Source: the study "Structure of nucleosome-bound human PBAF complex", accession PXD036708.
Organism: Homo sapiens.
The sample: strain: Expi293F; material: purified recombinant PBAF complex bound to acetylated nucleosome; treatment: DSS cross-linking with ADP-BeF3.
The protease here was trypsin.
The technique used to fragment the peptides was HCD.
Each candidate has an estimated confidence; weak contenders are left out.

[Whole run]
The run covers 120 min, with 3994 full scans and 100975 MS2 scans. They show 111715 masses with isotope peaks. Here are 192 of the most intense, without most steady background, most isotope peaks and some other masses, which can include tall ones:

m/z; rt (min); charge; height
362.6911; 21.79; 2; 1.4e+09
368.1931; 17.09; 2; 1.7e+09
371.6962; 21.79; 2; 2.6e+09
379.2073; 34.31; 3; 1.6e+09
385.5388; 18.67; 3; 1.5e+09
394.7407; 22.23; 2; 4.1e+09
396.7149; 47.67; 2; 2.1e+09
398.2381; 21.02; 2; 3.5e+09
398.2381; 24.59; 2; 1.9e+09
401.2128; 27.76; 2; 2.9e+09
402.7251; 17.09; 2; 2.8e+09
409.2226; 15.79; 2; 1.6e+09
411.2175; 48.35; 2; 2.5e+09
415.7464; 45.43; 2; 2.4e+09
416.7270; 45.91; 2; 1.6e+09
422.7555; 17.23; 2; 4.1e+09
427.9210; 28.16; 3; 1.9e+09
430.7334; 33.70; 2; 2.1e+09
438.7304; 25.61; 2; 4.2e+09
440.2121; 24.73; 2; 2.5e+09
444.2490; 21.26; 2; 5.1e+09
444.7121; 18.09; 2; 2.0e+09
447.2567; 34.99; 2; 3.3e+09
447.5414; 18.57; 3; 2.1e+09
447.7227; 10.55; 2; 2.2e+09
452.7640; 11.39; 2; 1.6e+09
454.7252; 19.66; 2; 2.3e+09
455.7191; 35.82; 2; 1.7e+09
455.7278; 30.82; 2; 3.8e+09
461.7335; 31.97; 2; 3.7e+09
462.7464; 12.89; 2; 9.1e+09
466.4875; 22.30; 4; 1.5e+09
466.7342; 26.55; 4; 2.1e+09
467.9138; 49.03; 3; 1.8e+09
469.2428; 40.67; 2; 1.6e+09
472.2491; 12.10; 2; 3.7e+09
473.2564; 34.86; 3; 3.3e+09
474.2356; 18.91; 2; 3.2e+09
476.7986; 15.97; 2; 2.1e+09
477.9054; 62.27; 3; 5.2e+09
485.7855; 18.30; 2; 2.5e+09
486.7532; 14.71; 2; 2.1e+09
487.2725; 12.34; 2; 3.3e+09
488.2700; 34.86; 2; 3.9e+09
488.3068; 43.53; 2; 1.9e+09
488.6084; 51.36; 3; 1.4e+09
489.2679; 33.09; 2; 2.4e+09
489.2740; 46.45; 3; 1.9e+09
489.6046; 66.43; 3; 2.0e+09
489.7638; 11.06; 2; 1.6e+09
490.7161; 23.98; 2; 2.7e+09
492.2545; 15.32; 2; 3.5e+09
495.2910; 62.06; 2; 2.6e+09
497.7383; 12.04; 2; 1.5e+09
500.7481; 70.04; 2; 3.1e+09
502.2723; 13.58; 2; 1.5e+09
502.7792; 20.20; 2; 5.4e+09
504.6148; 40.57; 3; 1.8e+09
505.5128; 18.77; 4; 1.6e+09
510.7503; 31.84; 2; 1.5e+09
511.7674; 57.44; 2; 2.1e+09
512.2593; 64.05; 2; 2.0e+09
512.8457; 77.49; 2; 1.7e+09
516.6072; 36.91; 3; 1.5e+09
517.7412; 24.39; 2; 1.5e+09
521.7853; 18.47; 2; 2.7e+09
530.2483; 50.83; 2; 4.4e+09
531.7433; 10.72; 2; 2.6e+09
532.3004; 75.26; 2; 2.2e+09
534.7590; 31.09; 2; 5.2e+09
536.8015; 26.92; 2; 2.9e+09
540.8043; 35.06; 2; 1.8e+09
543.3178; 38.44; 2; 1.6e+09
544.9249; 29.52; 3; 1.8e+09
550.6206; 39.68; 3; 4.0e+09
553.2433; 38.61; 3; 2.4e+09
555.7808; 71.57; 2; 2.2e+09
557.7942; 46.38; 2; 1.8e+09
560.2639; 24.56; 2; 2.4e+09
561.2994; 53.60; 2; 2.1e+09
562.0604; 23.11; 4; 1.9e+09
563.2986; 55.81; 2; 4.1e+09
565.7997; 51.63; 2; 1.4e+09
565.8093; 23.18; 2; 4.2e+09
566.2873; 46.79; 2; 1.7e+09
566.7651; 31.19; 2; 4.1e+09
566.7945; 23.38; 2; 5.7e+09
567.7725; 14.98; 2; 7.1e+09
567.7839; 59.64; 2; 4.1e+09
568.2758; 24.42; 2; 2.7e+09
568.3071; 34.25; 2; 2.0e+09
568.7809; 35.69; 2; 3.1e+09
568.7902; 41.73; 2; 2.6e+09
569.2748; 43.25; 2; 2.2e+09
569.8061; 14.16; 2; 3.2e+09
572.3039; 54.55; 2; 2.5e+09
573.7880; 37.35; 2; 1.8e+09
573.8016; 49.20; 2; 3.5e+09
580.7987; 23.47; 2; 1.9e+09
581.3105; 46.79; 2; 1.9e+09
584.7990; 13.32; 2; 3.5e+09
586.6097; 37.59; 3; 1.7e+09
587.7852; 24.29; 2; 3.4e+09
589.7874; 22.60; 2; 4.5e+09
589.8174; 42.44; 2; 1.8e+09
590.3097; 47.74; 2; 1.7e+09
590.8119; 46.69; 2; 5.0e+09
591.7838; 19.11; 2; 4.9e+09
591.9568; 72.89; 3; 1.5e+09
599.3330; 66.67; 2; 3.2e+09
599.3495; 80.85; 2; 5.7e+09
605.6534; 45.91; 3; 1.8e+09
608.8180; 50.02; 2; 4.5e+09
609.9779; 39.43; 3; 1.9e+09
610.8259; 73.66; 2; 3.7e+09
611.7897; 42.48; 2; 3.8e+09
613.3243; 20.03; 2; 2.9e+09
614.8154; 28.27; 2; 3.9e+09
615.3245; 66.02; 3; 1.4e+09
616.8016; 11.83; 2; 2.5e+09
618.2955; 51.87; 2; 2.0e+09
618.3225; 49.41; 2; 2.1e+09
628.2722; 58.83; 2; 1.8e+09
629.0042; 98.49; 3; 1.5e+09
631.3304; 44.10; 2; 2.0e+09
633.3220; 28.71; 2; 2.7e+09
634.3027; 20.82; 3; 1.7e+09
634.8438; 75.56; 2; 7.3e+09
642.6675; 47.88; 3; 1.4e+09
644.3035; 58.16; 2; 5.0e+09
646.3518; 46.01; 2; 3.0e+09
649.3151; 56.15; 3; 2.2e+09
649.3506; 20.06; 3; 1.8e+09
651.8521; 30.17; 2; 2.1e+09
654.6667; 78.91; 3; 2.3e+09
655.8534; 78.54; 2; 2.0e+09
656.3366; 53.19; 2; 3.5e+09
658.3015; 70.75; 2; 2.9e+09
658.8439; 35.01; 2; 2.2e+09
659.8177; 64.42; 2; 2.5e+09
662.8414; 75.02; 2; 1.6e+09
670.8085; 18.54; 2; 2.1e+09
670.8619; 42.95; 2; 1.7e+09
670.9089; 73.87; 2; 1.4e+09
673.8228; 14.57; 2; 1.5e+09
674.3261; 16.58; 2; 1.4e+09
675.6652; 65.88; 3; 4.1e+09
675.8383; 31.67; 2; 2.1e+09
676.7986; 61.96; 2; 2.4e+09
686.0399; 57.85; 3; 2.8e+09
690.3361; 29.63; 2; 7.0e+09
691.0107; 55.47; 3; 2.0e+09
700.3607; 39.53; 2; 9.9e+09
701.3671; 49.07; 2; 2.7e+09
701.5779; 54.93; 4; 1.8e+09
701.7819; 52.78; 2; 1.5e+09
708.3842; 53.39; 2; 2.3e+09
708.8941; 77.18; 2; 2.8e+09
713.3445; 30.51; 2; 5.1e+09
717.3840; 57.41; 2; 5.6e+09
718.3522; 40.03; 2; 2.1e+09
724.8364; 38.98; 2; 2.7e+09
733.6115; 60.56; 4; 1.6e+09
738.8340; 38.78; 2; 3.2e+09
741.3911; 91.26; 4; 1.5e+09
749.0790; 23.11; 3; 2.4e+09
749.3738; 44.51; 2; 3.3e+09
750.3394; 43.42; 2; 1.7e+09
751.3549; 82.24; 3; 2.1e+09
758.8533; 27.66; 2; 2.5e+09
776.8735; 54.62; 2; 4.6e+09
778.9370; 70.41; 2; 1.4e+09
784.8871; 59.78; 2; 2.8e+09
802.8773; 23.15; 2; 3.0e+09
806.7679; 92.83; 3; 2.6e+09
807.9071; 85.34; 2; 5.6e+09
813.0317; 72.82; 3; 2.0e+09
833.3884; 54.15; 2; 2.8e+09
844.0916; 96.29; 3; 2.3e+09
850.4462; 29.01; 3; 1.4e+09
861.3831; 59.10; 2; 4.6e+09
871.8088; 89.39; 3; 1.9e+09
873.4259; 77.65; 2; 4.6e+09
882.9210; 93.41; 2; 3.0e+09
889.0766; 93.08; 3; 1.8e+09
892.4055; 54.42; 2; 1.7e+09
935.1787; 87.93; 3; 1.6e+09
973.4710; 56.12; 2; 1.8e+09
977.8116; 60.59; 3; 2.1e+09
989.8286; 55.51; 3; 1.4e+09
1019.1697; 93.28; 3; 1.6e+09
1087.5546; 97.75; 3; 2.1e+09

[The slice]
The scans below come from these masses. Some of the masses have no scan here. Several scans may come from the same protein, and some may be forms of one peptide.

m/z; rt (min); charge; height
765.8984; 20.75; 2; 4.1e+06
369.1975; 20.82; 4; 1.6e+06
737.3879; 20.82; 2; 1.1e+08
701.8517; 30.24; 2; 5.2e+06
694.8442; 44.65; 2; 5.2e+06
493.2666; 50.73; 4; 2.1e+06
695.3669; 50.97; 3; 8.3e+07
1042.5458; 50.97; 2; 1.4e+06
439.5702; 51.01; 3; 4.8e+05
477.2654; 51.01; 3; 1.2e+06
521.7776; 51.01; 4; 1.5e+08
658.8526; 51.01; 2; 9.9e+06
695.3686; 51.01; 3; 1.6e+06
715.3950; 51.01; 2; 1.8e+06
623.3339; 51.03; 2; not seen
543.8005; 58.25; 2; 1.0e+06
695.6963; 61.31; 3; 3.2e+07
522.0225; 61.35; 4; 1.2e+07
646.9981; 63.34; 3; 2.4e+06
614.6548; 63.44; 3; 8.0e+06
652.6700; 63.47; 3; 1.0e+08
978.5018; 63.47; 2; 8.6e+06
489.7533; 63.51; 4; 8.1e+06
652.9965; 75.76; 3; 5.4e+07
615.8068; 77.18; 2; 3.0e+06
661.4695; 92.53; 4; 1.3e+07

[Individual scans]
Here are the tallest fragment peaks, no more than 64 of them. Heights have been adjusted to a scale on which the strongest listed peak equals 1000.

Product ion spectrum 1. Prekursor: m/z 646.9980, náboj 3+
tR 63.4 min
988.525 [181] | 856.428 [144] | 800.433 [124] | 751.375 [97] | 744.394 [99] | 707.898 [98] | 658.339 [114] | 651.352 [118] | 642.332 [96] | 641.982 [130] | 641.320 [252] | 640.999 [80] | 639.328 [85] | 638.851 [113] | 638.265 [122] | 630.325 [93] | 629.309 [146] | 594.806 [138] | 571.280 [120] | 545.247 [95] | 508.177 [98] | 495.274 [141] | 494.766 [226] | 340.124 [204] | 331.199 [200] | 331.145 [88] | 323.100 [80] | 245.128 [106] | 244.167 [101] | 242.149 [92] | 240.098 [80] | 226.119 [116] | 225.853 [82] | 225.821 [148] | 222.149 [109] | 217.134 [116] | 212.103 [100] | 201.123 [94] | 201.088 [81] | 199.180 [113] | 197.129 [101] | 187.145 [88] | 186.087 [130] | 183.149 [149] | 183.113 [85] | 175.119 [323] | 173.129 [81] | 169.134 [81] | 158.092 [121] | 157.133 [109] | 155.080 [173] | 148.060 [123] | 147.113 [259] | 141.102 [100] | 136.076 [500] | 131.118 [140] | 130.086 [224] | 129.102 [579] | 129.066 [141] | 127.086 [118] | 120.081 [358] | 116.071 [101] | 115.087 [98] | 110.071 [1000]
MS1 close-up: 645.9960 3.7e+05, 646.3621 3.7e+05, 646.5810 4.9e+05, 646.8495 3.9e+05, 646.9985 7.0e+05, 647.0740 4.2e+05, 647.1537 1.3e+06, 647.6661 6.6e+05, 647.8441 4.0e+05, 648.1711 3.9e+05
Peak identities:
- y1 +K, 147.113
- y3 +PS, 331.199
- y6 +YHL, 744.394
- y8 +PF, 988.525
- y8++, 494.766
- y10++ +AE, 594.806
- y11++ +I, 651.352
- y12++ +L, 707.898
- y14++ +GQ, 800.433
- b3 +N(-nh3)NQ, 340.124
- b7, 751.375
- y1-H2O, 129.102
- y1-NH3, 130.086
- y11-H2O++, 642.332
- b3-NH3, 323.100
- b5-NH3, 508.177
- precursor-H2O+++, 640.999
- precursor-NH3+++, 641.320
- internal-QG-CO, 158.092
- internal-QG, 186.087
- internal-AE, 201.088
- internal-PF-CO, 217.134
- internal-QL, 242.149
- internal-PF, 245.128
- internal-PFYH, 545.247
- internal-PFYHL, 658.339
- immonium H, 110.071
- immonium F, 120.081
- immonium Y, 136.076
Assignment: N(-nh3)NQGQLIAEPFYHLPSK - speculative; alternatively NN(-nh3)QGQLIAEPFYHLPSK - speculative; alternatively NNQ(-nh3)GQLIAEPFYHLPSK - speculative
Too few site-determining ions to place the modification firmly.
Protein: Protein polybromo-1 (PBRM1, Q86U86), if the peptide is right

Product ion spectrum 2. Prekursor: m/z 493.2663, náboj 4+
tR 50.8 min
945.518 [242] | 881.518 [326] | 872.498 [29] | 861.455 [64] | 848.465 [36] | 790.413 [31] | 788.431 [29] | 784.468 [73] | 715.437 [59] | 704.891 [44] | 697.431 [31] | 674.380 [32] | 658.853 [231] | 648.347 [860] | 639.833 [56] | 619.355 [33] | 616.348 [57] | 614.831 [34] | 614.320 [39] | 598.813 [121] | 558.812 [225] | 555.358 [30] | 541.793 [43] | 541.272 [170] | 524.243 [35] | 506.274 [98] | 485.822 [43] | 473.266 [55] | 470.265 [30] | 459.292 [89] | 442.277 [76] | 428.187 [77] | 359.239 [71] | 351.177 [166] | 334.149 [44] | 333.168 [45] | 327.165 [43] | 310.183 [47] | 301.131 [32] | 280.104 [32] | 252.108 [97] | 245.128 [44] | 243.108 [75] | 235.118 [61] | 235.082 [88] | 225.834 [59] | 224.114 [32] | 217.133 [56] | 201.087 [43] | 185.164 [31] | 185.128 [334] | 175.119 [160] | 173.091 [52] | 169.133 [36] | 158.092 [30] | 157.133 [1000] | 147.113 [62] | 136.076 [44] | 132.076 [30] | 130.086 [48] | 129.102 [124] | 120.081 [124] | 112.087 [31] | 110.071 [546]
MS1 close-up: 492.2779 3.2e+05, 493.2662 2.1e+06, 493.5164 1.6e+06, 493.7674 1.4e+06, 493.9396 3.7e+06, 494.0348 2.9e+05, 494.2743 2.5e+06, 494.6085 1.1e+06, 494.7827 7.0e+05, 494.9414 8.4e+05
Peak identities:
- y1 +K, 147.113
- y4 +PSK, 459.292
- y7 +YHL, 872.498
- y9++ +PF, 558.812
- y11++ +AE, 658.853
- b2 +NQ, 243.108
- b4 +GQ, 428.187
- b5 +L, 541.272
- y1-H2O, 129.102
- y1-NH3, 130.086
- b5-NH3, 524.243
- immonium H, 110.071
- immonium F, 120.081
- immonium Y, 136.076
Assignment: NQGQLIAEPFYHLPSKK - firm
Protein: Protein polybromo-1 (PBRM1, Q86U86)

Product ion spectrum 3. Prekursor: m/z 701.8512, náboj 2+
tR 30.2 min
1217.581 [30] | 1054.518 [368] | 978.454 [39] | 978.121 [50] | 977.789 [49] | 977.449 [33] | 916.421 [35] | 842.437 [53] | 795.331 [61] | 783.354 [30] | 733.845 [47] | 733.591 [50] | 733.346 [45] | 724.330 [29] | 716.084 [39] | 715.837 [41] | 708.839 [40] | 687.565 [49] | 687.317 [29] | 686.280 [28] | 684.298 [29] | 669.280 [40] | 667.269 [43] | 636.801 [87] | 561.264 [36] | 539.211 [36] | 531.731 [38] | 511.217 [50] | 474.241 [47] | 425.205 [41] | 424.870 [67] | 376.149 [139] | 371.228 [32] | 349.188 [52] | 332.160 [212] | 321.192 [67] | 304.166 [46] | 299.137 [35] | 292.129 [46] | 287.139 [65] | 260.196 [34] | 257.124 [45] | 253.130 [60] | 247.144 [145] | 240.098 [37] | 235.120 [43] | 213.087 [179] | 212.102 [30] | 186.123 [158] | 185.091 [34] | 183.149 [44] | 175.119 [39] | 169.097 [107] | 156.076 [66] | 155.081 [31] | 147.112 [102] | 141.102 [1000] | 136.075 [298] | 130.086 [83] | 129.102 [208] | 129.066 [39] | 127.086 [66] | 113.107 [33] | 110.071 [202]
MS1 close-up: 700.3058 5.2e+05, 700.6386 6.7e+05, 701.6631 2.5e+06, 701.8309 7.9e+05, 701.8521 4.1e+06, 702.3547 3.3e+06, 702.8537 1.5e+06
Peak identities:
- y1 +K, 147.112
- y2 +I, 260.196
- y6, 842.437
- y8 +PD, 1054.518
- y9 +Y, 1217.581
- b2 +K(cam)Y, 349.188
- b4 +PD, 561.264
- b5 +Y, 724.330
- y1-H2O, 129.102
- y1-NH3, 130.086
- y3-NH3, 371.228
- b2-NH3, 332.160
- a2, 321.192
- internal-YPD, 376.149
- internal-YPDY, 539.211
- internal-PDYYQ, 667.269
- internal-PDYYQQ, 795.331
- immonium Y, 136.075
Assignment: K(cam)YPDYYQQIK - fair; alternatively (cam)-KYPDYYQQIK - speculative
Too few site-determining ions to place the modification firmly.
Protein: Protein polybromo-1 (PBRM1, Q86U86)

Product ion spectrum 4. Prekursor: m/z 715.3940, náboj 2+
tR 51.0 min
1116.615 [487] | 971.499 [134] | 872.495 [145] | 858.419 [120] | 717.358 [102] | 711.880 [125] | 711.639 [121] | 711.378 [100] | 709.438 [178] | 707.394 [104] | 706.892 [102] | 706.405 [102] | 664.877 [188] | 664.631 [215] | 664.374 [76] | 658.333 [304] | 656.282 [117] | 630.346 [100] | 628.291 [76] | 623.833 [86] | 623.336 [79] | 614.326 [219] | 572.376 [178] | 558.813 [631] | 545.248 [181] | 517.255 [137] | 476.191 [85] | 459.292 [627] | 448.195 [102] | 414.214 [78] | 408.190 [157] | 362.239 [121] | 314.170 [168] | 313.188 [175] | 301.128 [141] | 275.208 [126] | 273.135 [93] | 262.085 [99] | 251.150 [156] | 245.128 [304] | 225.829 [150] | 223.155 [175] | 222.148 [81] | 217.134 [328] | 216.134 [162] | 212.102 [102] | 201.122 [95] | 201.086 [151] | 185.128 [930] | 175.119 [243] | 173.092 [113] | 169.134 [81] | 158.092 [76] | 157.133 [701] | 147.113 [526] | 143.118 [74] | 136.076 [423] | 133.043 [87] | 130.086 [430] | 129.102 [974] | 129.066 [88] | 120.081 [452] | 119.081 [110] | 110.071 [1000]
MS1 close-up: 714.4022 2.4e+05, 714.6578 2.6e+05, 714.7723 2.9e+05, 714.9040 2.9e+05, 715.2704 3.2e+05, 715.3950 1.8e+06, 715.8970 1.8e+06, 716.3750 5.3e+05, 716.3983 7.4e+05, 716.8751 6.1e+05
Compared with scan 2, this peptide measures about 540.26 Da lighter. The peaks in common include that scan's y1, y4, y7 and y9++.
Peak identities:
- y1 +K, 147.113
- y2 +K, 275.208
- y3 +S, 362.239
- y4 +P, 459.292
- y5 +L, 572.376
- y6 +H, 709.438
- y7 +Y, 872.495
- y9 +PF, 1116.615
- y9++, 558.813
- y10++ +E, 623.336
- b2 +IA, 185.128
- b3 +E, 314.170
- b7, 858.419
- b8 +L, 971.499
- y1-H2O, 129.102
- y1-NH3, 130.086
- y10-H2O++, 614.326
- a2, 157.133
- internal-AE-CO, 173.092
- internal-AE, 201.086
- internal-SK, 216.134
- internal-PF-CO, 217.134
- internal-HL-CO, 223.155
- internal-PF, 245.128
- internal-HL, 251.150
- internal-YH-CO, 273.135
- internal-YH, 301.128
- internal-PSK, 313.188
- internal-PFY, 408.190
- internal-YHL, 414.214
- internal-FYH, 448.195
- internal-PFYH, 545.248
- internal-PFYHL, 658.333
- immonium H, 110.071
- immonium F, 120.081
- immonium Y, 136.076
- y10++ iso1, 623.833
Assignment: IAEPFYHLPSKK - firm
Protein: Protein polybromo-1 (PBRM1, Q86U86)

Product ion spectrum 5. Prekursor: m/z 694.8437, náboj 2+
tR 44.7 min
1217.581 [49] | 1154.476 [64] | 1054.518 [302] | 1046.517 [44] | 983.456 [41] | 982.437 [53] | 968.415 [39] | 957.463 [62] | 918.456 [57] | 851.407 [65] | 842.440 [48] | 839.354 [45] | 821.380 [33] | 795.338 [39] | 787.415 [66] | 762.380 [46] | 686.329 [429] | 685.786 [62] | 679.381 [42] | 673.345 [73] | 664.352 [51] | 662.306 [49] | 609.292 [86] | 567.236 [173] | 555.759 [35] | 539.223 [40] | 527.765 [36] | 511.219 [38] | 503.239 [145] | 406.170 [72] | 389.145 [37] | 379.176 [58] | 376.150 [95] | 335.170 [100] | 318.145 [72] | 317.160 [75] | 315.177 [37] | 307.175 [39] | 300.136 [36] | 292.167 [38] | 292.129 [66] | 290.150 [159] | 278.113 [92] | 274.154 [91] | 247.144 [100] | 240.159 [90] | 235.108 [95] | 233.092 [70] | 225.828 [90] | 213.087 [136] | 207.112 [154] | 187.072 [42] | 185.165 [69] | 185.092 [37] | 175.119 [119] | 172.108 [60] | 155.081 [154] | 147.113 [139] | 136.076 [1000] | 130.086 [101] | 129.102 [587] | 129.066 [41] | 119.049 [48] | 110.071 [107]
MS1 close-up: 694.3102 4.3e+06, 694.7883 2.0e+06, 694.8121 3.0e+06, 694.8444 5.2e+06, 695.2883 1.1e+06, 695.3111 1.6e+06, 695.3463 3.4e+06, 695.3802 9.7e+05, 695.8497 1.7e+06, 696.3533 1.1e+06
Peak identities:
- y1 +K, 147.113
- y5, 679.381
- y6 +Y, 842.440
- y7 +D, 957.463
- y8 +P, 1054.518
- y8++, 527.765
- y9 +Y, 1217.581
- y9++, 609.292
- b2 +K(carb)Y, 335.170
- y1-H2O, 129.102
- y1-NH3, 130.086
- b2-H2O, 317.160
- b2-NH3, 318.145
- a2, 307.175
- precursor-NH3++, 686.329
- internal-YPD, 376.150
- immonium Y, 136.076
Assignment: K(carb)YPDYYQQIK - fair; alternatively (carb)-KYPDYYQQIK - speculative
Too few site-determining ions to place the modification firmly.
Protein: Protein polybromo-1 (PBRM1, Q86U86)

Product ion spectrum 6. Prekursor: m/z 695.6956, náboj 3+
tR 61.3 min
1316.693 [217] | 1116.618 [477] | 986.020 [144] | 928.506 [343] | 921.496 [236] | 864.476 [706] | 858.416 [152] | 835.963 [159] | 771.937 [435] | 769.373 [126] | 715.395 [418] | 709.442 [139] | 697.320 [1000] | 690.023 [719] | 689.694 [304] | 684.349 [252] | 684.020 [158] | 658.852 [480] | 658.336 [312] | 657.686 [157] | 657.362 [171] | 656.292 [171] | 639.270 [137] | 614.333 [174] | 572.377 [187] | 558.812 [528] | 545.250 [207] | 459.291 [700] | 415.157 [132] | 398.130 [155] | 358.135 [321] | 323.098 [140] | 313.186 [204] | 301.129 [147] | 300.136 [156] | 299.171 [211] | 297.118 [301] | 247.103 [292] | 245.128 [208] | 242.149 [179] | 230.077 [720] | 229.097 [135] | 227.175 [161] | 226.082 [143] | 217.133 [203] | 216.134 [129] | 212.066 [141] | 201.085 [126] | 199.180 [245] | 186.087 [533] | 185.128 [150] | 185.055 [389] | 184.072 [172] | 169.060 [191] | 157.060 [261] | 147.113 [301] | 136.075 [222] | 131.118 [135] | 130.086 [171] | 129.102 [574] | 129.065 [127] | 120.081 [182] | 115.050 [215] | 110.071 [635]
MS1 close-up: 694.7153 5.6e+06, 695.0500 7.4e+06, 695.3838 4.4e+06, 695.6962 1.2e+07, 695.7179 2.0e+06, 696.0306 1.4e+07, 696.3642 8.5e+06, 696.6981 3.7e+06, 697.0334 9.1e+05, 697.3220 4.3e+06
Against scan 2, this peptide measures about 115.03 Da heavier. The peaks in common include scan 2's y1, y4, y9++ and y11++. Shifted by that mass: scan 2's b2 to 358.135 (b3 here).
Peak identities:
- y1 +K, 147.113
- y4 +PSK, 459.291
- y5 +L, 572.377
- y9, 1116.618
- y9++, 558.812
- y11 +AE, 1316.693
- y11++, 658.852
- y12++ +I, 715.395
- y13++ +L, 771.937
- y14++ +Q, 835.963
- y15++ +G, 864.476
- y16++ +Q, 928.506
- y17++ +N(deam), 986.020
- y17+++, 657.686
- b2 +NN(deam), 230.077
- b3 +Q, 358.135
- b4 +G, 415.157
- y1-H2O, 129.102
- y1-NH3, 130.086
- y10-H2O++, 614.333
- b2-H2O, 212.066
- b4-NH3, 398.130
- b6-NH3, 639.270
- precursor-H2O+++, 689.694
- precursor-NH3+++, 690.023
- internal-IA, 185.128
- internal-QG, 186.087
- internal-LI-CO, 199.180
- internal-AE, 201.085
- internal-SK, 216.134
- internal-PF-CO, 217.133
- internal-LI, 227.175
- internal-QL, 242.149
- internal-PF, 245.128
- internal-GQL, 299.171
- internal-YH, 301.129
- internal-PSK, 313.186
- internal-PFYH, 545.250
- internal-PFYHL, 658.336
- immonium H, 110.071
- immonium F, 120.081
- immonium Y, 136.075
Assignment: NN(deam)QGQLIAEPFYHLPSKK - good; alternatively N(deam)NQGQLIAEPFYHLPSKK - speculative
Too few site-determining ions to place the modification firmly.
Protein: Protein polybromo-1 (PBRM1, Q86U86)

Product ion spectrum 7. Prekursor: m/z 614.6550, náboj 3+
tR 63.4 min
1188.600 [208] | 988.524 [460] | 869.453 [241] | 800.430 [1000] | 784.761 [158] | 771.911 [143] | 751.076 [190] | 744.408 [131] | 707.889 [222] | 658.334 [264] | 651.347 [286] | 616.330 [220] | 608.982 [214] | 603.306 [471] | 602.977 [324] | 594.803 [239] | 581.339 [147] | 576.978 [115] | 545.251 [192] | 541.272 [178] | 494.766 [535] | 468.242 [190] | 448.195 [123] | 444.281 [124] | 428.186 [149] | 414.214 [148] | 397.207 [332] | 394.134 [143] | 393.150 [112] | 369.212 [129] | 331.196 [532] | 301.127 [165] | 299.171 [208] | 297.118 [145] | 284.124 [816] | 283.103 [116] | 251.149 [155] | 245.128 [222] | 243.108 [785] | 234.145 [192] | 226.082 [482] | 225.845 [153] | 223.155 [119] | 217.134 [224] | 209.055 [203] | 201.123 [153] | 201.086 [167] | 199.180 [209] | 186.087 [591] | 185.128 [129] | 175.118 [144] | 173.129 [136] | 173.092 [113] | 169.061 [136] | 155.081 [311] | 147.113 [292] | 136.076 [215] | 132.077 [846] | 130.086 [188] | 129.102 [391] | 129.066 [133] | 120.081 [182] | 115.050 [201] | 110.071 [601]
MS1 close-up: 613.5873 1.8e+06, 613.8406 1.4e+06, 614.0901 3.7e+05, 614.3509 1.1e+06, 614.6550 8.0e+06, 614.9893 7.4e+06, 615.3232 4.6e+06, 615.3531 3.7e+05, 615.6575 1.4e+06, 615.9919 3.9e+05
Compared with scan 2, the neutral mass is about 128.09 Da lighter. Recurring here: scan 2's b2, b4, b5 and y1. Shifted by that mass, divided by the ion's charge: that scan's y4 to 331.196 (y3 here), y7 to 744.408 (y6 here), y9++ to 494.766 (y8++ here), y11++ to 594.803 (y10++ here).
Peak identities:
- y1 +K, 147.113
- y2 +S, 234.145
- y3 +P, 331.196
- y4 +L, 444.281
- y5 +H, 581.339
- y6 +Y, 744.408
- y8 +PF, 988.524
- y8++, 494.766
- y10 +AE, 1188.600
- y10++, 594.803
- y11++ +I, 651.347
- y12++ +L, 707.889
- y13++ +Q, 771.911
- y14++ +G, 800.430
- b2 +NQ, 243.108
- b4 +GQ, 428.186
- b5 +L, 541.272
- y1-H2O, 129.102
- y1-NH3, 130.086
- b2-NH3, 226.082
- b3-NH3, 283.103
- precursor-NH3+++, 608.982
- internal-AE-CO, 173.092
- internal-IA, 185.128
- internal-QG, 186.087
- internal-AE, 201.086
- internal-PF-CO, 217.134
- internal-HL-CO, 223.155
- internal-PF, 245.128
- internal-HL, 251.149
- internal-GQL, 299.171
- internal-YH, 301.127
- internal-YHL, 414.214
- internal-FYH, 448.195
- internal-PFYH, 545.251
- internal-PFYHL, 658.334
- immonium H, 110.071
- immonium F, 120.081
- immonium Y, 136.076
Assignment: NQGQLIAEPFYHLPSK - firm
Protein: Protein polybromo-1 (PBRM1, Q86U86)

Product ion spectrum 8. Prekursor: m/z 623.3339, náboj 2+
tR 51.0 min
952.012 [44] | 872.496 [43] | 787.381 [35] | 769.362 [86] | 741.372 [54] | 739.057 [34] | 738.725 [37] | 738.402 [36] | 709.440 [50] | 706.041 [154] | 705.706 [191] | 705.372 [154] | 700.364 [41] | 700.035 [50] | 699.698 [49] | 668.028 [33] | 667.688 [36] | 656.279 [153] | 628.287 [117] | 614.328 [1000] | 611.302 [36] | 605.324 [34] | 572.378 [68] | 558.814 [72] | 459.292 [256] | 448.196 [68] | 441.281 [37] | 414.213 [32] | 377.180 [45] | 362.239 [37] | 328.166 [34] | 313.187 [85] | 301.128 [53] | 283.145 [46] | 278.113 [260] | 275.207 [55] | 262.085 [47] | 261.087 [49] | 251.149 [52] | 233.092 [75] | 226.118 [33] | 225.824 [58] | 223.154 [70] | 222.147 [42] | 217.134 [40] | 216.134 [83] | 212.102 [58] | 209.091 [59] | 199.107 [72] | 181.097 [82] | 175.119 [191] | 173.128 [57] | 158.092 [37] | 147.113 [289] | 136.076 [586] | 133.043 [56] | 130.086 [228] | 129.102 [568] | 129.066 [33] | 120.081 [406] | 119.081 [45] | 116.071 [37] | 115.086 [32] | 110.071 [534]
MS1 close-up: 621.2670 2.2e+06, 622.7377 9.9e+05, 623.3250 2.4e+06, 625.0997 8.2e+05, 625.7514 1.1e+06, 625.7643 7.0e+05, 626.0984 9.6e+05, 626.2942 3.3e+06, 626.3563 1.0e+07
Compared with scan 4, this peptide measures about 184.12 Da lighter. Shared peaks include scan 4's y1, y2, y3, y4, y5, y6, y7 and y9++. Shifted by that mass: scan 4's b8 to 787.381 (b6 here).
Peak identities:
- y1 +K, 147.113
- y2 +K, 275.207
- y3 +S, 362.239
- y4 +P, 459.292
- y5 +L, 572.378
- y6 +H, 709.440
- y7 +Y, 872.496
- y9++ +PF, 558.814
- b6, 787.381
- y1-H2O, 129.102
- y1-NH3, 130.086
- y4-H2O, 441.281
- b2-H2O, 209.091
- b5-H2O, 656.279
- b6-H2O, 769.362
- a2, 199.107
- precursor-H2O++, 614.328
- internal-SK, 216.134
- internal-HL-CO, 223.154
- internal-HL, 251.149
- internal-YH, 301.128
- internal-PSK, 313.187
- internal-YHL, 414.213
- internal-FYH, 448.196
- immonium H, 110.071
- immonium F, 120.081
- immonium Y, 136.076
Assignment: EPFYHLPSKK - firm
Protein: Protein polybromo-1 (PBRM1, Q86U86)

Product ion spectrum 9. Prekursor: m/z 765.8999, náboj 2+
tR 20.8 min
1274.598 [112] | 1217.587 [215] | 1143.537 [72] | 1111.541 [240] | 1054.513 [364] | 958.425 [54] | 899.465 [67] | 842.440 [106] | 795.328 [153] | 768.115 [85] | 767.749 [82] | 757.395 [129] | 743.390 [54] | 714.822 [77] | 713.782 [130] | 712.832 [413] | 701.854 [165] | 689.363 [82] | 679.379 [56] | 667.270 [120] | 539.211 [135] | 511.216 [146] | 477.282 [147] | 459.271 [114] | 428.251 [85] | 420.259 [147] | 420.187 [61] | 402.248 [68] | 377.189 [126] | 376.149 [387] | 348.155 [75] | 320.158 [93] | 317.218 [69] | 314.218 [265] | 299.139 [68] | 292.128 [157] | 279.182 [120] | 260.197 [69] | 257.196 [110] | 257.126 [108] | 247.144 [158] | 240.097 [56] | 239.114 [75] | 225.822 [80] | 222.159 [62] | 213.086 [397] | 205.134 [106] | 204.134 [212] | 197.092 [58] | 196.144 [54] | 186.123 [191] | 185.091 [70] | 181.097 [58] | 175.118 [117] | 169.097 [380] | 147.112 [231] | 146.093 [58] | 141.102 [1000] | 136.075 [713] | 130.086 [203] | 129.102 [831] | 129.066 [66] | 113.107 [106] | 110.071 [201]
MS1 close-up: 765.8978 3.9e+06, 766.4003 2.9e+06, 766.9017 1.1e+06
Peak identities:
- y1 +K, 147.112
- y2 +I, 260.197
- y5 +YQQ, 679.379
- y6 +Y, 842.440
- y8 +PD, 1054.513
- y9 +Y, 1217.587
- y10++ +K(cam), 701.854
- b2 +KK(cam), 314.218
- b3 +Y, 477.282
- b5 +PD, 689.363
- b8 +YYQ, 1143.537
- y1-H2O, 129.102
- y1-NH3, 130.086
- b3-H2O, 459.271
- precursor-NH3++, 757.395
- internal-YPD, 376.149
- internal-YQQ, 420.187
- internal-YPDY, 539.211
- internal-PDYYQ, 667.270
- internal-PDYYQQ, 795.328
- immonium Y, 136.075
Assignment: KK(cam)YPDYYQQIK - tentative; alternatively K(cam)KYPDYYQQIK - speculative
Too few site-determining ions to place the modification firmly.
Protein: Protein polybromo-1 (PBRM1, Q86U86), if the peptide is right

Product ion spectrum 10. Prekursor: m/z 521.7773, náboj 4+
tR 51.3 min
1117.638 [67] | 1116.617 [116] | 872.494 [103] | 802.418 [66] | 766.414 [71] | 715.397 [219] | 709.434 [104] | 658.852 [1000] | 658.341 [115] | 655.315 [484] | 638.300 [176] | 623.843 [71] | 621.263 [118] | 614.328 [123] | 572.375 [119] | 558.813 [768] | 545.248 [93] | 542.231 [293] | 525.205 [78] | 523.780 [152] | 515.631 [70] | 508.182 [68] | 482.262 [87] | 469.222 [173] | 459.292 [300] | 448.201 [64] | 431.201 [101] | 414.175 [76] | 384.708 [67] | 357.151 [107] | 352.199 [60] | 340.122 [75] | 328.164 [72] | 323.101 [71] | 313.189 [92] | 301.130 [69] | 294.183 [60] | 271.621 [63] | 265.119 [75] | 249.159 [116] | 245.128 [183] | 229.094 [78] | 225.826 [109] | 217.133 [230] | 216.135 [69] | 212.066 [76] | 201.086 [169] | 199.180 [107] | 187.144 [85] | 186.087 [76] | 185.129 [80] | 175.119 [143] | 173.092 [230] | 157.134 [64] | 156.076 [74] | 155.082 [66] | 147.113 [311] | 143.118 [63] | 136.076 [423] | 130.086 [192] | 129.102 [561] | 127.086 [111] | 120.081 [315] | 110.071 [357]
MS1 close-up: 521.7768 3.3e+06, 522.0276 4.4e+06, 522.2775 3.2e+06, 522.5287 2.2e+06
Compared with scan 6, this peptide measures about 0.98 Da lighter. Recurring here: scan 6's y1, y4, y5, y9, y9++, y11++ and y12++. Moved by the same mass: that scan's b2 to 229.094, b3 to 357.151, b4 to 414.175.
Peak identities:
- y1 +K, 147.113
- y4 +PSK, 459.292
- y5 +L, 572.375
- y6 +H, 709.434
- y7 +Y, 872.494
- y9 +PF, 1116.617
- y9++, 558.813
- y11++ +AE, 658.852
- y12++ +I, 715.397
- b2 +NN, 229.094
- b3 +Q, 357.151
- b4 +G, 414.175
- b5 +Q, 542.231
- b6 +L, 655.315
- y1-H2O, 129.102
- y1-NH3, 130.086
- y10-H2O++, 614.328
- b2-NH3, 212.066
- b3-NH3, 340.122
- b5-NH3, 525.205
- internal-IA-CO, 157.134
- internal-AE-CO, 173.092
- internal-IA, 185.129
- internal-QG, 186.087
- internal-AE, 201.086
- internal-SK, 216.135
- internal-PF-CO, 217.133
- internal-PF, 245.128
- internal-YH, 301.130
- internal-PSK, 313.189
- internal-PFYH, 545.248
- immonium H, 110.071
- immonium F, 120.081
- immonium Y, 136.076
Assignment: NNQGQLIAEPFYHLPSKK - firm
Protein: Protein polybromo-1 (PBRM1, Q86U86)

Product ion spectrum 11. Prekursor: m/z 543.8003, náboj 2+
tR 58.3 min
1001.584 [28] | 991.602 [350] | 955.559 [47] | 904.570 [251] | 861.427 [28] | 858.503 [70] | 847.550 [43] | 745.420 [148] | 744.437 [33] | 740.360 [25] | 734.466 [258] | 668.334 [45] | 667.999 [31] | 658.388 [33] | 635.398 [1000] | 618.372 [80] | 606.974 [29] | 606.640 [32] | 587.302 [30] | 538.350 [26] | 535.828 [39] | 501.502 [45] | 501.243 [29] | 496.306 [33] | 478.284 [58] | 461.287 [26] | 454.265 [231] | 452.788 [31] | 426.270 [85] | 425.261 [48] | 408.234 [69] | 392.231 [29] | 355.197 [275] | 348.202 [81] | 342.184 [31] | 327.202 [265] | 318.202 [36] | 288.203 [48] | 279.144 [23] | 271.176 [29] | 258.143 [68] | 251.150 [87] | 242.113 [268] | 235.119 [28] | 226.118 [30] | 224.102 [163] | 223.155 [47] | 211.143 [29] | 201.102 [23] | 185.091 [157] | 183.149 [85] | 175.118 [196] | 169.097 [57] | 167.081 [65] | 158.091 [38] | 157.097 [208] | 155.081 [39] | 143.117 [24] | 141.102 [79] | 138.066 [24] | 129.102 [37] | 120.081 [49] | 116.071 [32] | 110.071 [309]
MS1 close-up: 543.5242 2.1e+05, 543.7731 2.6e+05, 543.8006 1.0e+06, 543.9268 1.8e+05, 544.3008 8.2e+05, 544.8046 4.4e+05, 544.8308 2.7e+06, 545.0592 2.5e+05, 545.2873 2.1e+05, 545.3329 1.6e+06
Peak identities:
- y1 +R, 175.118
- y2 +I, 288.203
- y5 +LQ(deam)Q, 658.388
- y6 +S, 745.420
- y7 +I, 858.503
- y8 +P, 955.559
- y8++, 478.284
- b3 +MPI, 342.184
- y1-NH3, 158.091
- y2-NH3, 271.176
- a2, 201.102
Assignment: MPISLQ(deam)QIR - tentative; alternatively MPISLQQ(deam)IR - tentative
Too few site-determining ions to place the modification firmly.
Protein: Protein polybromo-1 (PBRM1, Q86U86)

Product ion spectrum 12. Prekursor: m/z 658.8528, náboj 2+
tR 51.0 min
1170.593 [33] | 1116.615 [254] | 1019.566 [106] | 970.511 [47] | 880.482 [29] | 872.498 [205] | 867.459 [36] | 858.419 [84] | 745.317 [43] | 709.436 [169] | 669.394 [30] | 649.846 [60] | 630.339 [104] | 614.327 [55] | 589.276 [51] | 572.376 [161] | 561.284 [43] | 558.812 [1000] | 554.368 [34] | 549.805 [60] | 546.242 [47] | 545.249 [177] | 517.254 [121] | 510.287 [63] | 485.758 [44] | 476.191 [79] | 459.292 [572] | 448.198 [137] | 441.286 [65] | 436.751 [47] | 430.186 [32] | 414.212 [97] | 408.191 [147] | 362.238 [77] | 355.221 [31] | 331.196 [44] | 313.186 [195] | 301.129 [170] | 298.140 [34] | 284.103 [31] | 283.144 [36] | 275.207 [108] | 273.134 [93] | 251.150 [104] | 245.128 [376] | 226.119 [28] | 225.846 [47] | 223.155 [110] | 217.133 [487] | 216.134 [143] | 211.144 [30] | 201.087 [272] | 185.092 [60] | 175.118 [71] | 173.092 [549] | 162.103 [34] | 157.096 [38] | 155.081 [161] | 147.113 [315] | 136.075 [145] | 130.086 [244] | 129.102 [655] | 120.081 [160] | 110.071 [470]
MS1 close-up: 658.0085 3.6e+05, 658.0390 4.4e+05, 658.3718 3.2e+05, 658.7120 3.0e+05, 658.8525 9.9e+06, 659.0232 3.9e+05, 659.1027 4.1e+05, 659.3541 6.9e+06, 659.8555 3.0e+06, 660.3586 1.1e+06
Compared with scan 8, the neutral mass is about 71.04 Da heavier. Shared peaks include that scan's y1, y2, y3, y4, y5, y6, y7 and y9++. Shifted by that mass: scan 8's b6 to 858.419 (b7 here).
Peak identities:
- y1 +K, 147.113
- y2 +K, 275.207
- y3 +S, 362.238
- y4 +P, 459.292
- y5 +L, 572.376
- y6 +H, 709.436
- y6++, 355.221
- y7 +Y, 872.498
- y7++, 436.751
- y8 +F, 1019.566
- y8++, 510.287
- y9 +P, 1116.615
- y9++, 558.812
- b2 +AE, 201.087
- b3 +P, 298.140
- b7, 858.419
- b10 +PSK, 1170.593
- y1-H2O, 129.102
- y1-NH3, 130.086
- y4-H2O, 441.286
- y5-H2O, 554.368
- y9-H2O++, 549.805
- y10-H2O++, 614.327
- a2, 173.092
- precursor-H2O++, 649.846
- internal-PS-CO, 157.096
- internal-PS, 185.092
- internal-LP, 211.144
- internal-SK, 216.134
- internal-PF-CO, 217.133
- internal-HL-CO, 223.155
- internal-PF, 245.128
- internal-HL, 251.150
- internal-YH-CO, 273.134
- internal-YH, 301.129
- internal-PSK, 313.186
- internal-PFY, 408.191
- internal-YHL, 414.212
- internal-FYH, 448.198
- internal-PFYH, 545.249
- internal-FYHL, 561.284
- immonium H, 110.071
- immonium F, 120.081
- immonium Y, 136.075
Assignment: AEPFYHLPSKK - firm
Protein: Protein polybromo-1 (PBRM1, Q86U86)

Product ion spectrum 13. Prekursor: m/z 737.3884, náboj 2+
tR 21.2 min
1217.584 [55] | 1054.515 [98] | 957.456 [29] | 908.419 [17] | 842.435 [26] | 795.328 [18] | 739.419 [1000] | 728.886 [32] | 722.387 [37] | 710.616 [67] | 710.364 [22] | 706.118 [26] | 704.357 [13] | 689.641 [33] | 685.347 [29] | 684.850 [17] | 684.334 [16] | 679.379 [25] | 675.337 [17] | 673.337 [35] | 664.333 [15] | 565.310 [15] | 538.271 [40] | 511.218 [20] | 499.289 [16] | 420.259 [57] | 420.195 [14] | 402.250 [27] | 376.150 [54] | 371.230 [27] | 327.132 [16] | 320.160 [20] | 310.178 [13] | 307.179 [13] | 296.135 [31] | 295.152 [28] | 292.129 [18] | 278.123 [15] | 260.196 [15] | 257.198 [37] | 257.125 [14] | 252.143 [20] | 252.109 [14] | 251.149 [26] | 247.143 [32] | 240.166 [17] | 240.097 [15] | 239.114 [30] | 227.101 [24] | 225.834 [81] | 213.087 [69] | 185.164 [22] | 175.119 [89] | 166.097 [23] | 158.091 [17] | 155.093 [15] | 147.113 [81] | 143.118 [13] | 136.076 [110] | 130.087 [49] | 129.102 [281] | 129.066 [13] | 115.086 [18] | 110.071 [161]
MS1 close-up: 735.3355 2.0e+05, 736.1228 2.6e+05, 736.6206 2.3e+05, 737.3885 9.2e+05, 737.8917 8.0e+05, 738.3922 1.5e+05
Peak identities:
- y1 +K, 147.113
- y2 +I, 260.196
- y5 +YQQ, 679.379
- y6 +Y, 842.435
- y7 +D, 957.456
- y8 +P, 1054.515
- y9 +Y, 1217.584
- y10++ +K, 673.337
- b2 +KK, 257.198
- b3 +Y, 420.259
- b10++, 664.333
- y1-H2O, 129.102
- y1-NH3, 130.087
- y3-NH3, 371.230
- y4-NH3, 499.289
- b2-NH3, 240.166
- b3-H2O, 402.250
- precursor-NH3++, 728.886
- internal-YPD, 376.150
- internal-PDYYQQ, 795.328
- immonium Y, 136.076
Assignment: KKYPDYYQQIK - firm
Protein: Protein polybromo-1 (PBRM1, Q86U86)

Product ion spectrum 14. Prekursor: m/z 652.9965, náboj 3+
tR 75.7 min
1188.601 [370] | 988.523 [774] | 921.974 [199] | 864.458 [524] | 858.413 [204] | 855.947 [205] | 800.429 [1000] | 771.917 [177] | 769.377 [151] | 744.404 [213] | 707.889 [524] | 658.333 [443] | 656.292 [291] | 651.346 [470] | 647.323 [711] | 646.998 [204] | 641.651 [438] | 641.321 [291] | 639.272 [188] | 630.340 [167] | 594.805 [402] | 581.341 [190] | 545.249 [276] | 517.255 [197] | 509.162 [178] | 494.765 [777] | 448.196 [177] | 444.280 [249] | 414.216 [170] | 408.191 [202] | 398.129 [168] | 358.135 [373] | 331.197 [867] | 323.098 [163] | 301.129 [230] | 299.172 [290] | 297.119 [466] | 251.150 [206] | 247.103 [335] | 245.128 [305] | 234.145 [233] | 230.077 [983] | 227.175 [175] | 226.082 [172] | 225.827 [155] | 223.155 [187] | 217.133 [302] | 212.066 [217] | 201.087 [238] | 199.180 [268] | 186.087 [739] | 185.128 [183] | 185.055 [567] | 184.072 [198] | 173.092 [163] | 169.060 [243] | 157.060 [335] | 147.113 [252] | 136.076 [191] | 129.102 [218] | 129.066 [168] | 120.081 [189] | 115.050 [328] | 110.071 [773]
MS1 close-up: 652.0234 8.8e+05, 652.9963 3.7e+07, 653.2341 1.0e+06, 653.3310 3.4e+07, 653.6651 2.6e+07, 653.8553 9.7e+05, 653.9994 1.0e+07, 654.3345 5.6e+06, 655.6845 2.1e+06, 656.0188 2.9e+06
Compared with scan 6, the neutral mass is about 128.10 Da lighter. Shared peaks include that scan's b2, b3 and y1. Moved by the same mass, divided by the ion's charge: that scan's y4 to 331.197 (y3 here), y5 to 444.280 (y4 here), y9 to 988.523 (y8 here), y9++ to 494.765 (y8++ here), y11 to 1188.601 (y10 here).
Peak identities:
- y1 +K, 147.113
- y2 +S, 234.145
- y3 +P, 331.197
- y4 +L, 444.280
- y5 +H, 581.341
- y6 +Y, 744.404
- y8 +PF, 988.523
- y8++, 494.765
- y10 +AE, 1188.601
- y10++, 594.805
- y11++ +I, 651.346
- y12++ +L, 707.889
- y13++ +Q, 771.917
- y14++ +G, 800.429
- y15++ +Q, 864.458
- y16++ +N(deam), 921.974
- b2 +NN(deam), 230.077
- b3 +Q, 358.135
- b6 +GQL, 656.292
- b7 +I, 769.377
- y1-H2O, 129.102
- y15-NH3++, 855.947
- b2-H2O, 212.066
- b4-NH3, 398.129
- b6-NH3, 639.272
- precursor-H2O+++, 646.998
- precursor-NH3+++, 647.323
- internal-AE-CO, 173.092
- internal-IA, 185.128
- internal-QG, 186.087
- internal-LI-CO, 199.180
- internal-AE, 201.087
- internal-PF-CO, 217.133
- internal-HL-CO, 223.155
- internal-LI, 227.175
- internal-PF, 245.128
- internal-HL, 251.150
- internal-GQL, 299.172
- internal-YH, 301.129
- internal-PFY, 408.191
- internal-FYH, 448.196
- internal-PFYH, 545.249
- internal-PFYHL, 658.333
- immonium H, 110.071
- immonium F, 120.081
- immonium Y, 136.076
Assignment: NN(deam)QGQLIAEPFYHLPSK - fair; alternatively N(deam)NQGQLIAEPFYHLPSK - speculative
Too few site-determining ions to place the modification firmly.
Protein: Protein polybromo-1 (PBRM1, Q86U86)

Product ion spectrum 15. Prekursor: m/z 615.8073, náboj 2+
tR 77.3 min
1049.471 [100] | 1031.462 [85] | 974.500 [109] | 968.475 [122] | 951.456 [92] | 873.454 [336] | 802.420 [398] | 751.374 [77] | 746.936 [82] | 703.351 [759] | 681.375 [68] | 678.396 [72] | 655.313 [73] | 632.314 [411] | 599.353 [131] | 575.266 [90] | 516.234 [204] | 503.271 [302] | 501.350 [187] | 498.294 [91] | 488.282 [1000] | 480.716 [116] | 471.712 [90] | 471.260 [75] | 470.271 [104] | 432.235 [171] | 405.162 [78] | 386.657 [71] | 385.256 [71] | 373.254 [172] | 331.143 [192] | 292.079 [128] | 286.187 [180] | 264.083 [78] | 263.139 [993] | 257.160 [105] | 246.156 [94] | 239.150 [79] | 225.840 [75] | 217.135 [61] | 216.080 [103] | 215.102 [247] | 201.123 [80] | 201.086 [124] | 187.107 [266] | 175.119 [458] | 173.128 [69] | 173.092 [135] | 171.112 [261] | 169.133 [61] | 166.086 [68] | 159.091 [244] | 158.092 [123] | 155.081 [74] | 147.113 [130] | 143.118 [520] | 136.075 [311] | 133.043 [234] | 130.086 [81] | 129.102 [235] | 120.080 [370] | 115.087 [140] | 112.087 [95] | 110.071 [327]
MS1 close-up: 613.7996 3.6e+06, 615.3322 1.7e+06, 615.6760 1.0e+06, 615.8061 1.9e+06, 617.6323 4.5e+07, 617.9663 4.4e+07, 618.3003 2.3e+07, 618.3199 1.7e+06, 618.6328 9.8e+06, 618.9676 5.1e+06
Peak identities:
- y1 +F, 166.086
- y2 +P, 263.139
- b6, 655.313
- b9 +IAE, 968.475
- b7-NH3, 751.374
- b9-NH3, 951.456
- immonium F, 120.080
Assignment: NNQGQLIAEPF - tentative
Protein: Protein polybromo-1 (PBRM1, Q86U86), if the peptide is right

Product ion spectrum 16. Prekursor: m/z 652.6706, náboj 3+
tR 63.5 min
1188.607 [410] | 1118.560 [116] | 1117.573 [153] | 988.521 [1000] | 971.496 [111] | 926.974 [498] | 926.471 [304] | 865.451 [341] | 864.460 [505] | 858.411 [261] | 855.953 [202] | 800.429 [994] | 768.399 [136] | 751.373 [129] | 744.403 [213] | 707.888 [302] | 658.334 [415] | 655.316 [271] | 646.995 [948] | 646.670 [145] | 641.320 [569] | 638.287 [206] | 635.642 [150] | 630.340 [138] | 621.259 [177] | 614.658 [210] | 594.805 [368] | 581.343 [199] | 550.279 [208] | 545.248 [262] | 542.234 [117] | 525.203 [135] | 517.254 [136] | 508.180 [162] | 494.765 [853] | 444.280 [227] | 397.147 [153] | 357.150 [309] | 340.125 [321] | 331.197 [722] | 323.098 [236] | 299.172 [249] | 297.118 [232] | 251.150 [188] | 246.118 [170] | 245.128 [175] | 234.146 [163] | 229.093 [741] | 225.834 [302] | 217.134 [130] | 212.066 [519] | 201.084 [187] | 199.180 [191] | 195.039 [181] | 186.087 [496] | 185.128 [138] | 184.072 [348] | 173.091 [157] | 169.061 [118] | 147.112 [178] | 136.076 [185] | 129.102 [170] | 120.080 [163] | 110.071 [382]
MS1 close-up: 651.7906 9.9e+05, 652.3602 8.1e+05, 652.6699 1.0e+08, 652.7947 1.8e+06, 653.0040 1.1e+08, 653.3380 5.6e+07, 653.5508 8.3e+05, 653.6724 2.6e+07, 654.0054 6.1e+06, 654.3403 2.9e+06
Relative to scan 7, this peptide measures about 114.05 Da heavier. Recurring here: that scan's y5, y6, y8, y8++, y10, y10++, y12++ and y14++. Moved by the same mass: scan 7's b2 to 357.150 (b3 here), b4 to 542.234 (b5 here), b5 to 655.316 (b6 here).
Peak identities:
- y1 +K, 147.112
- y2 +S, 234.146
- y3 +P, 331.197
- y4 +L, 444.280
- y5 +H, 581.343
- y6 +Y, 744.403
- y8 +PF, 988.521
- y8++, 494.765
- y9 +E, 1117.573
- y10 +A, 1188.607
- y10++, 594.805
- y12++ +LI, 707.888
- y14++ +GQ, 800.429
- y15++ +Q, 864.460
- y16+++ +N, 614.658
- b2 +NN, 229.093
- b3 +Q, 357.150
- b5 +GQ, 542.234
- b6 +L, 655.316
- b7 +I, 768.399
- y1-H2O, 129.102
- y8-NH3, 971.496
- y9-H2O++, 550.279
- y15-NH3++, 855.953
- b2-NH3, 212.066
- b3-NH3, 340.125
- b4-NH3, 397.147
- b5-NH3, 525.203
- b6-NH3, 638.287
- b7-NH3, 751.373
- precursor-H2O+++, 646.670
- precursor-NH3+++, 646.995
- internal-IA, 185.128
- internal-QG, 186.087
- internal-PF-CO, 217.134
- internal-PF, 245.128
- internal-HL, 251.150
- internal-GQL, 299.172
- internal-PFYH, 545.248
- internal-PFYHL, 658.334
- immonium H, 110.071
- immonium F, 120.080
- immonium Y, 136.076
Assignment: NNQGQLIAEPFYHLPSK - firm
Protein: Protein polybromo-1 (PBRM1, Q86U86)

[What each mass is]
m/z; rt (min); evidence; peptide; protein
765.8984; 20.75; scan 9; KK(cam)YPDYYQQIK (uncertain); PBRM1, if the peptide is right
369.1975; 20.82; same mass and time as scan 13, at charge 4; KKYPDYYQQIK; PBRM1
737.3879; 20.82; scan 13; KKYPDYYQQIK; PBRM1
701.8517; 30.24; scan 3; K(cam)YPDYYQQIK (site uncertain); PBRM1
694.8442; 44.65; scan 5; K(carb)YPDYYQQIK (site uncertain); PBRM1
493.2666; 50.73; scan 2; NQGQLIAEPFYHLPSKK; PBRM1
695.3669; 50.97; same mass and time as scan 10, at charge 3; NNQGQLIAEPFYHLPSKK; PBRM1
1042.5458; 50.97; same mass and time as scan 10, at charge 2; NNQGQLIAEPFYHLPSKK; PBRM1
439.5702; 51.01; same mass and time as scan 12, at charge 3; AEPFYHLPSKK; PBRM1
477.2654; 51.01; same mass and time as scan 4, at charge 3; IAEPFYHLPSKK; PBRM1
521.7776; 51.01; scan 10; NNQGQLIAEPFYHLPSKK; PBRM1
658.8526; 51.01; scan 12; AEPFYHLPSKK; PBRM1
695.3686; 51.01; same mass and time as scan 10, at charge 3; NNQGQLIAEPFYHLPSKK; PBRM1
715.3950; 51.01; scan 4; IAEPFYHLPSKK; PBRM1
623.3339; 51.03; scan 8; EPFYHLPSKK; PBRM1
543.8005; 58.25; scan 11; MPISLQ(deam)QIR (site uncertain); PBRM1
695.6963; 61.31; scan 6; NN(deam)QGQLIAEPFYHLPSKK (site uncertain); PBRM1
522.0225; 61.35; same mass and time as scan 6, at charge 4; NN(deam)QGQLIAEPFYHLPSKK (site uncertain); PBRM1
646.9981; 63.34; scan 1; N(-nh3)NQGQLIAEPFYHLPSK (only a guess); PBRM1, if the peptide is right
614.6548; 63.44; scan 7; NQGQLIAEPFYHLPSK; PBRM1
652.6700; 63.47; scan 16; NNQGQLIAEPFYHLPSK; PBRM1
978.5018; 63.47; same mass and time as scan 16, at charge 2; NNQGQLIAEPFYHLPSK; PBRM1
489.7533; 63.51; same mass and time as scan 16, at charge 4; NNQGQLIAEPFYHLPSK; PBRM1
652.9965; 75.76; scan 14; NN(deam)QGQLIAEPFYHLPSK (site uncertain); PBRM1
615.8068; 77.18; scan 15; NNQGQLIAEPF (only a guess); PBRM1, if the peptide is right
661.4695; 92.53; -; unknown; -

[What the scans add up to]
- Scans 2, 3, 4, 5, 6, 7, 8, 10, 11, 12, 13, 14 and 16: 10 peptides of Protein polybromo-1 (PBRM1, Q86U86). These scans cover residues 398-434 of its 1689 residues. Scans 1, 9 and 15 may belong here too.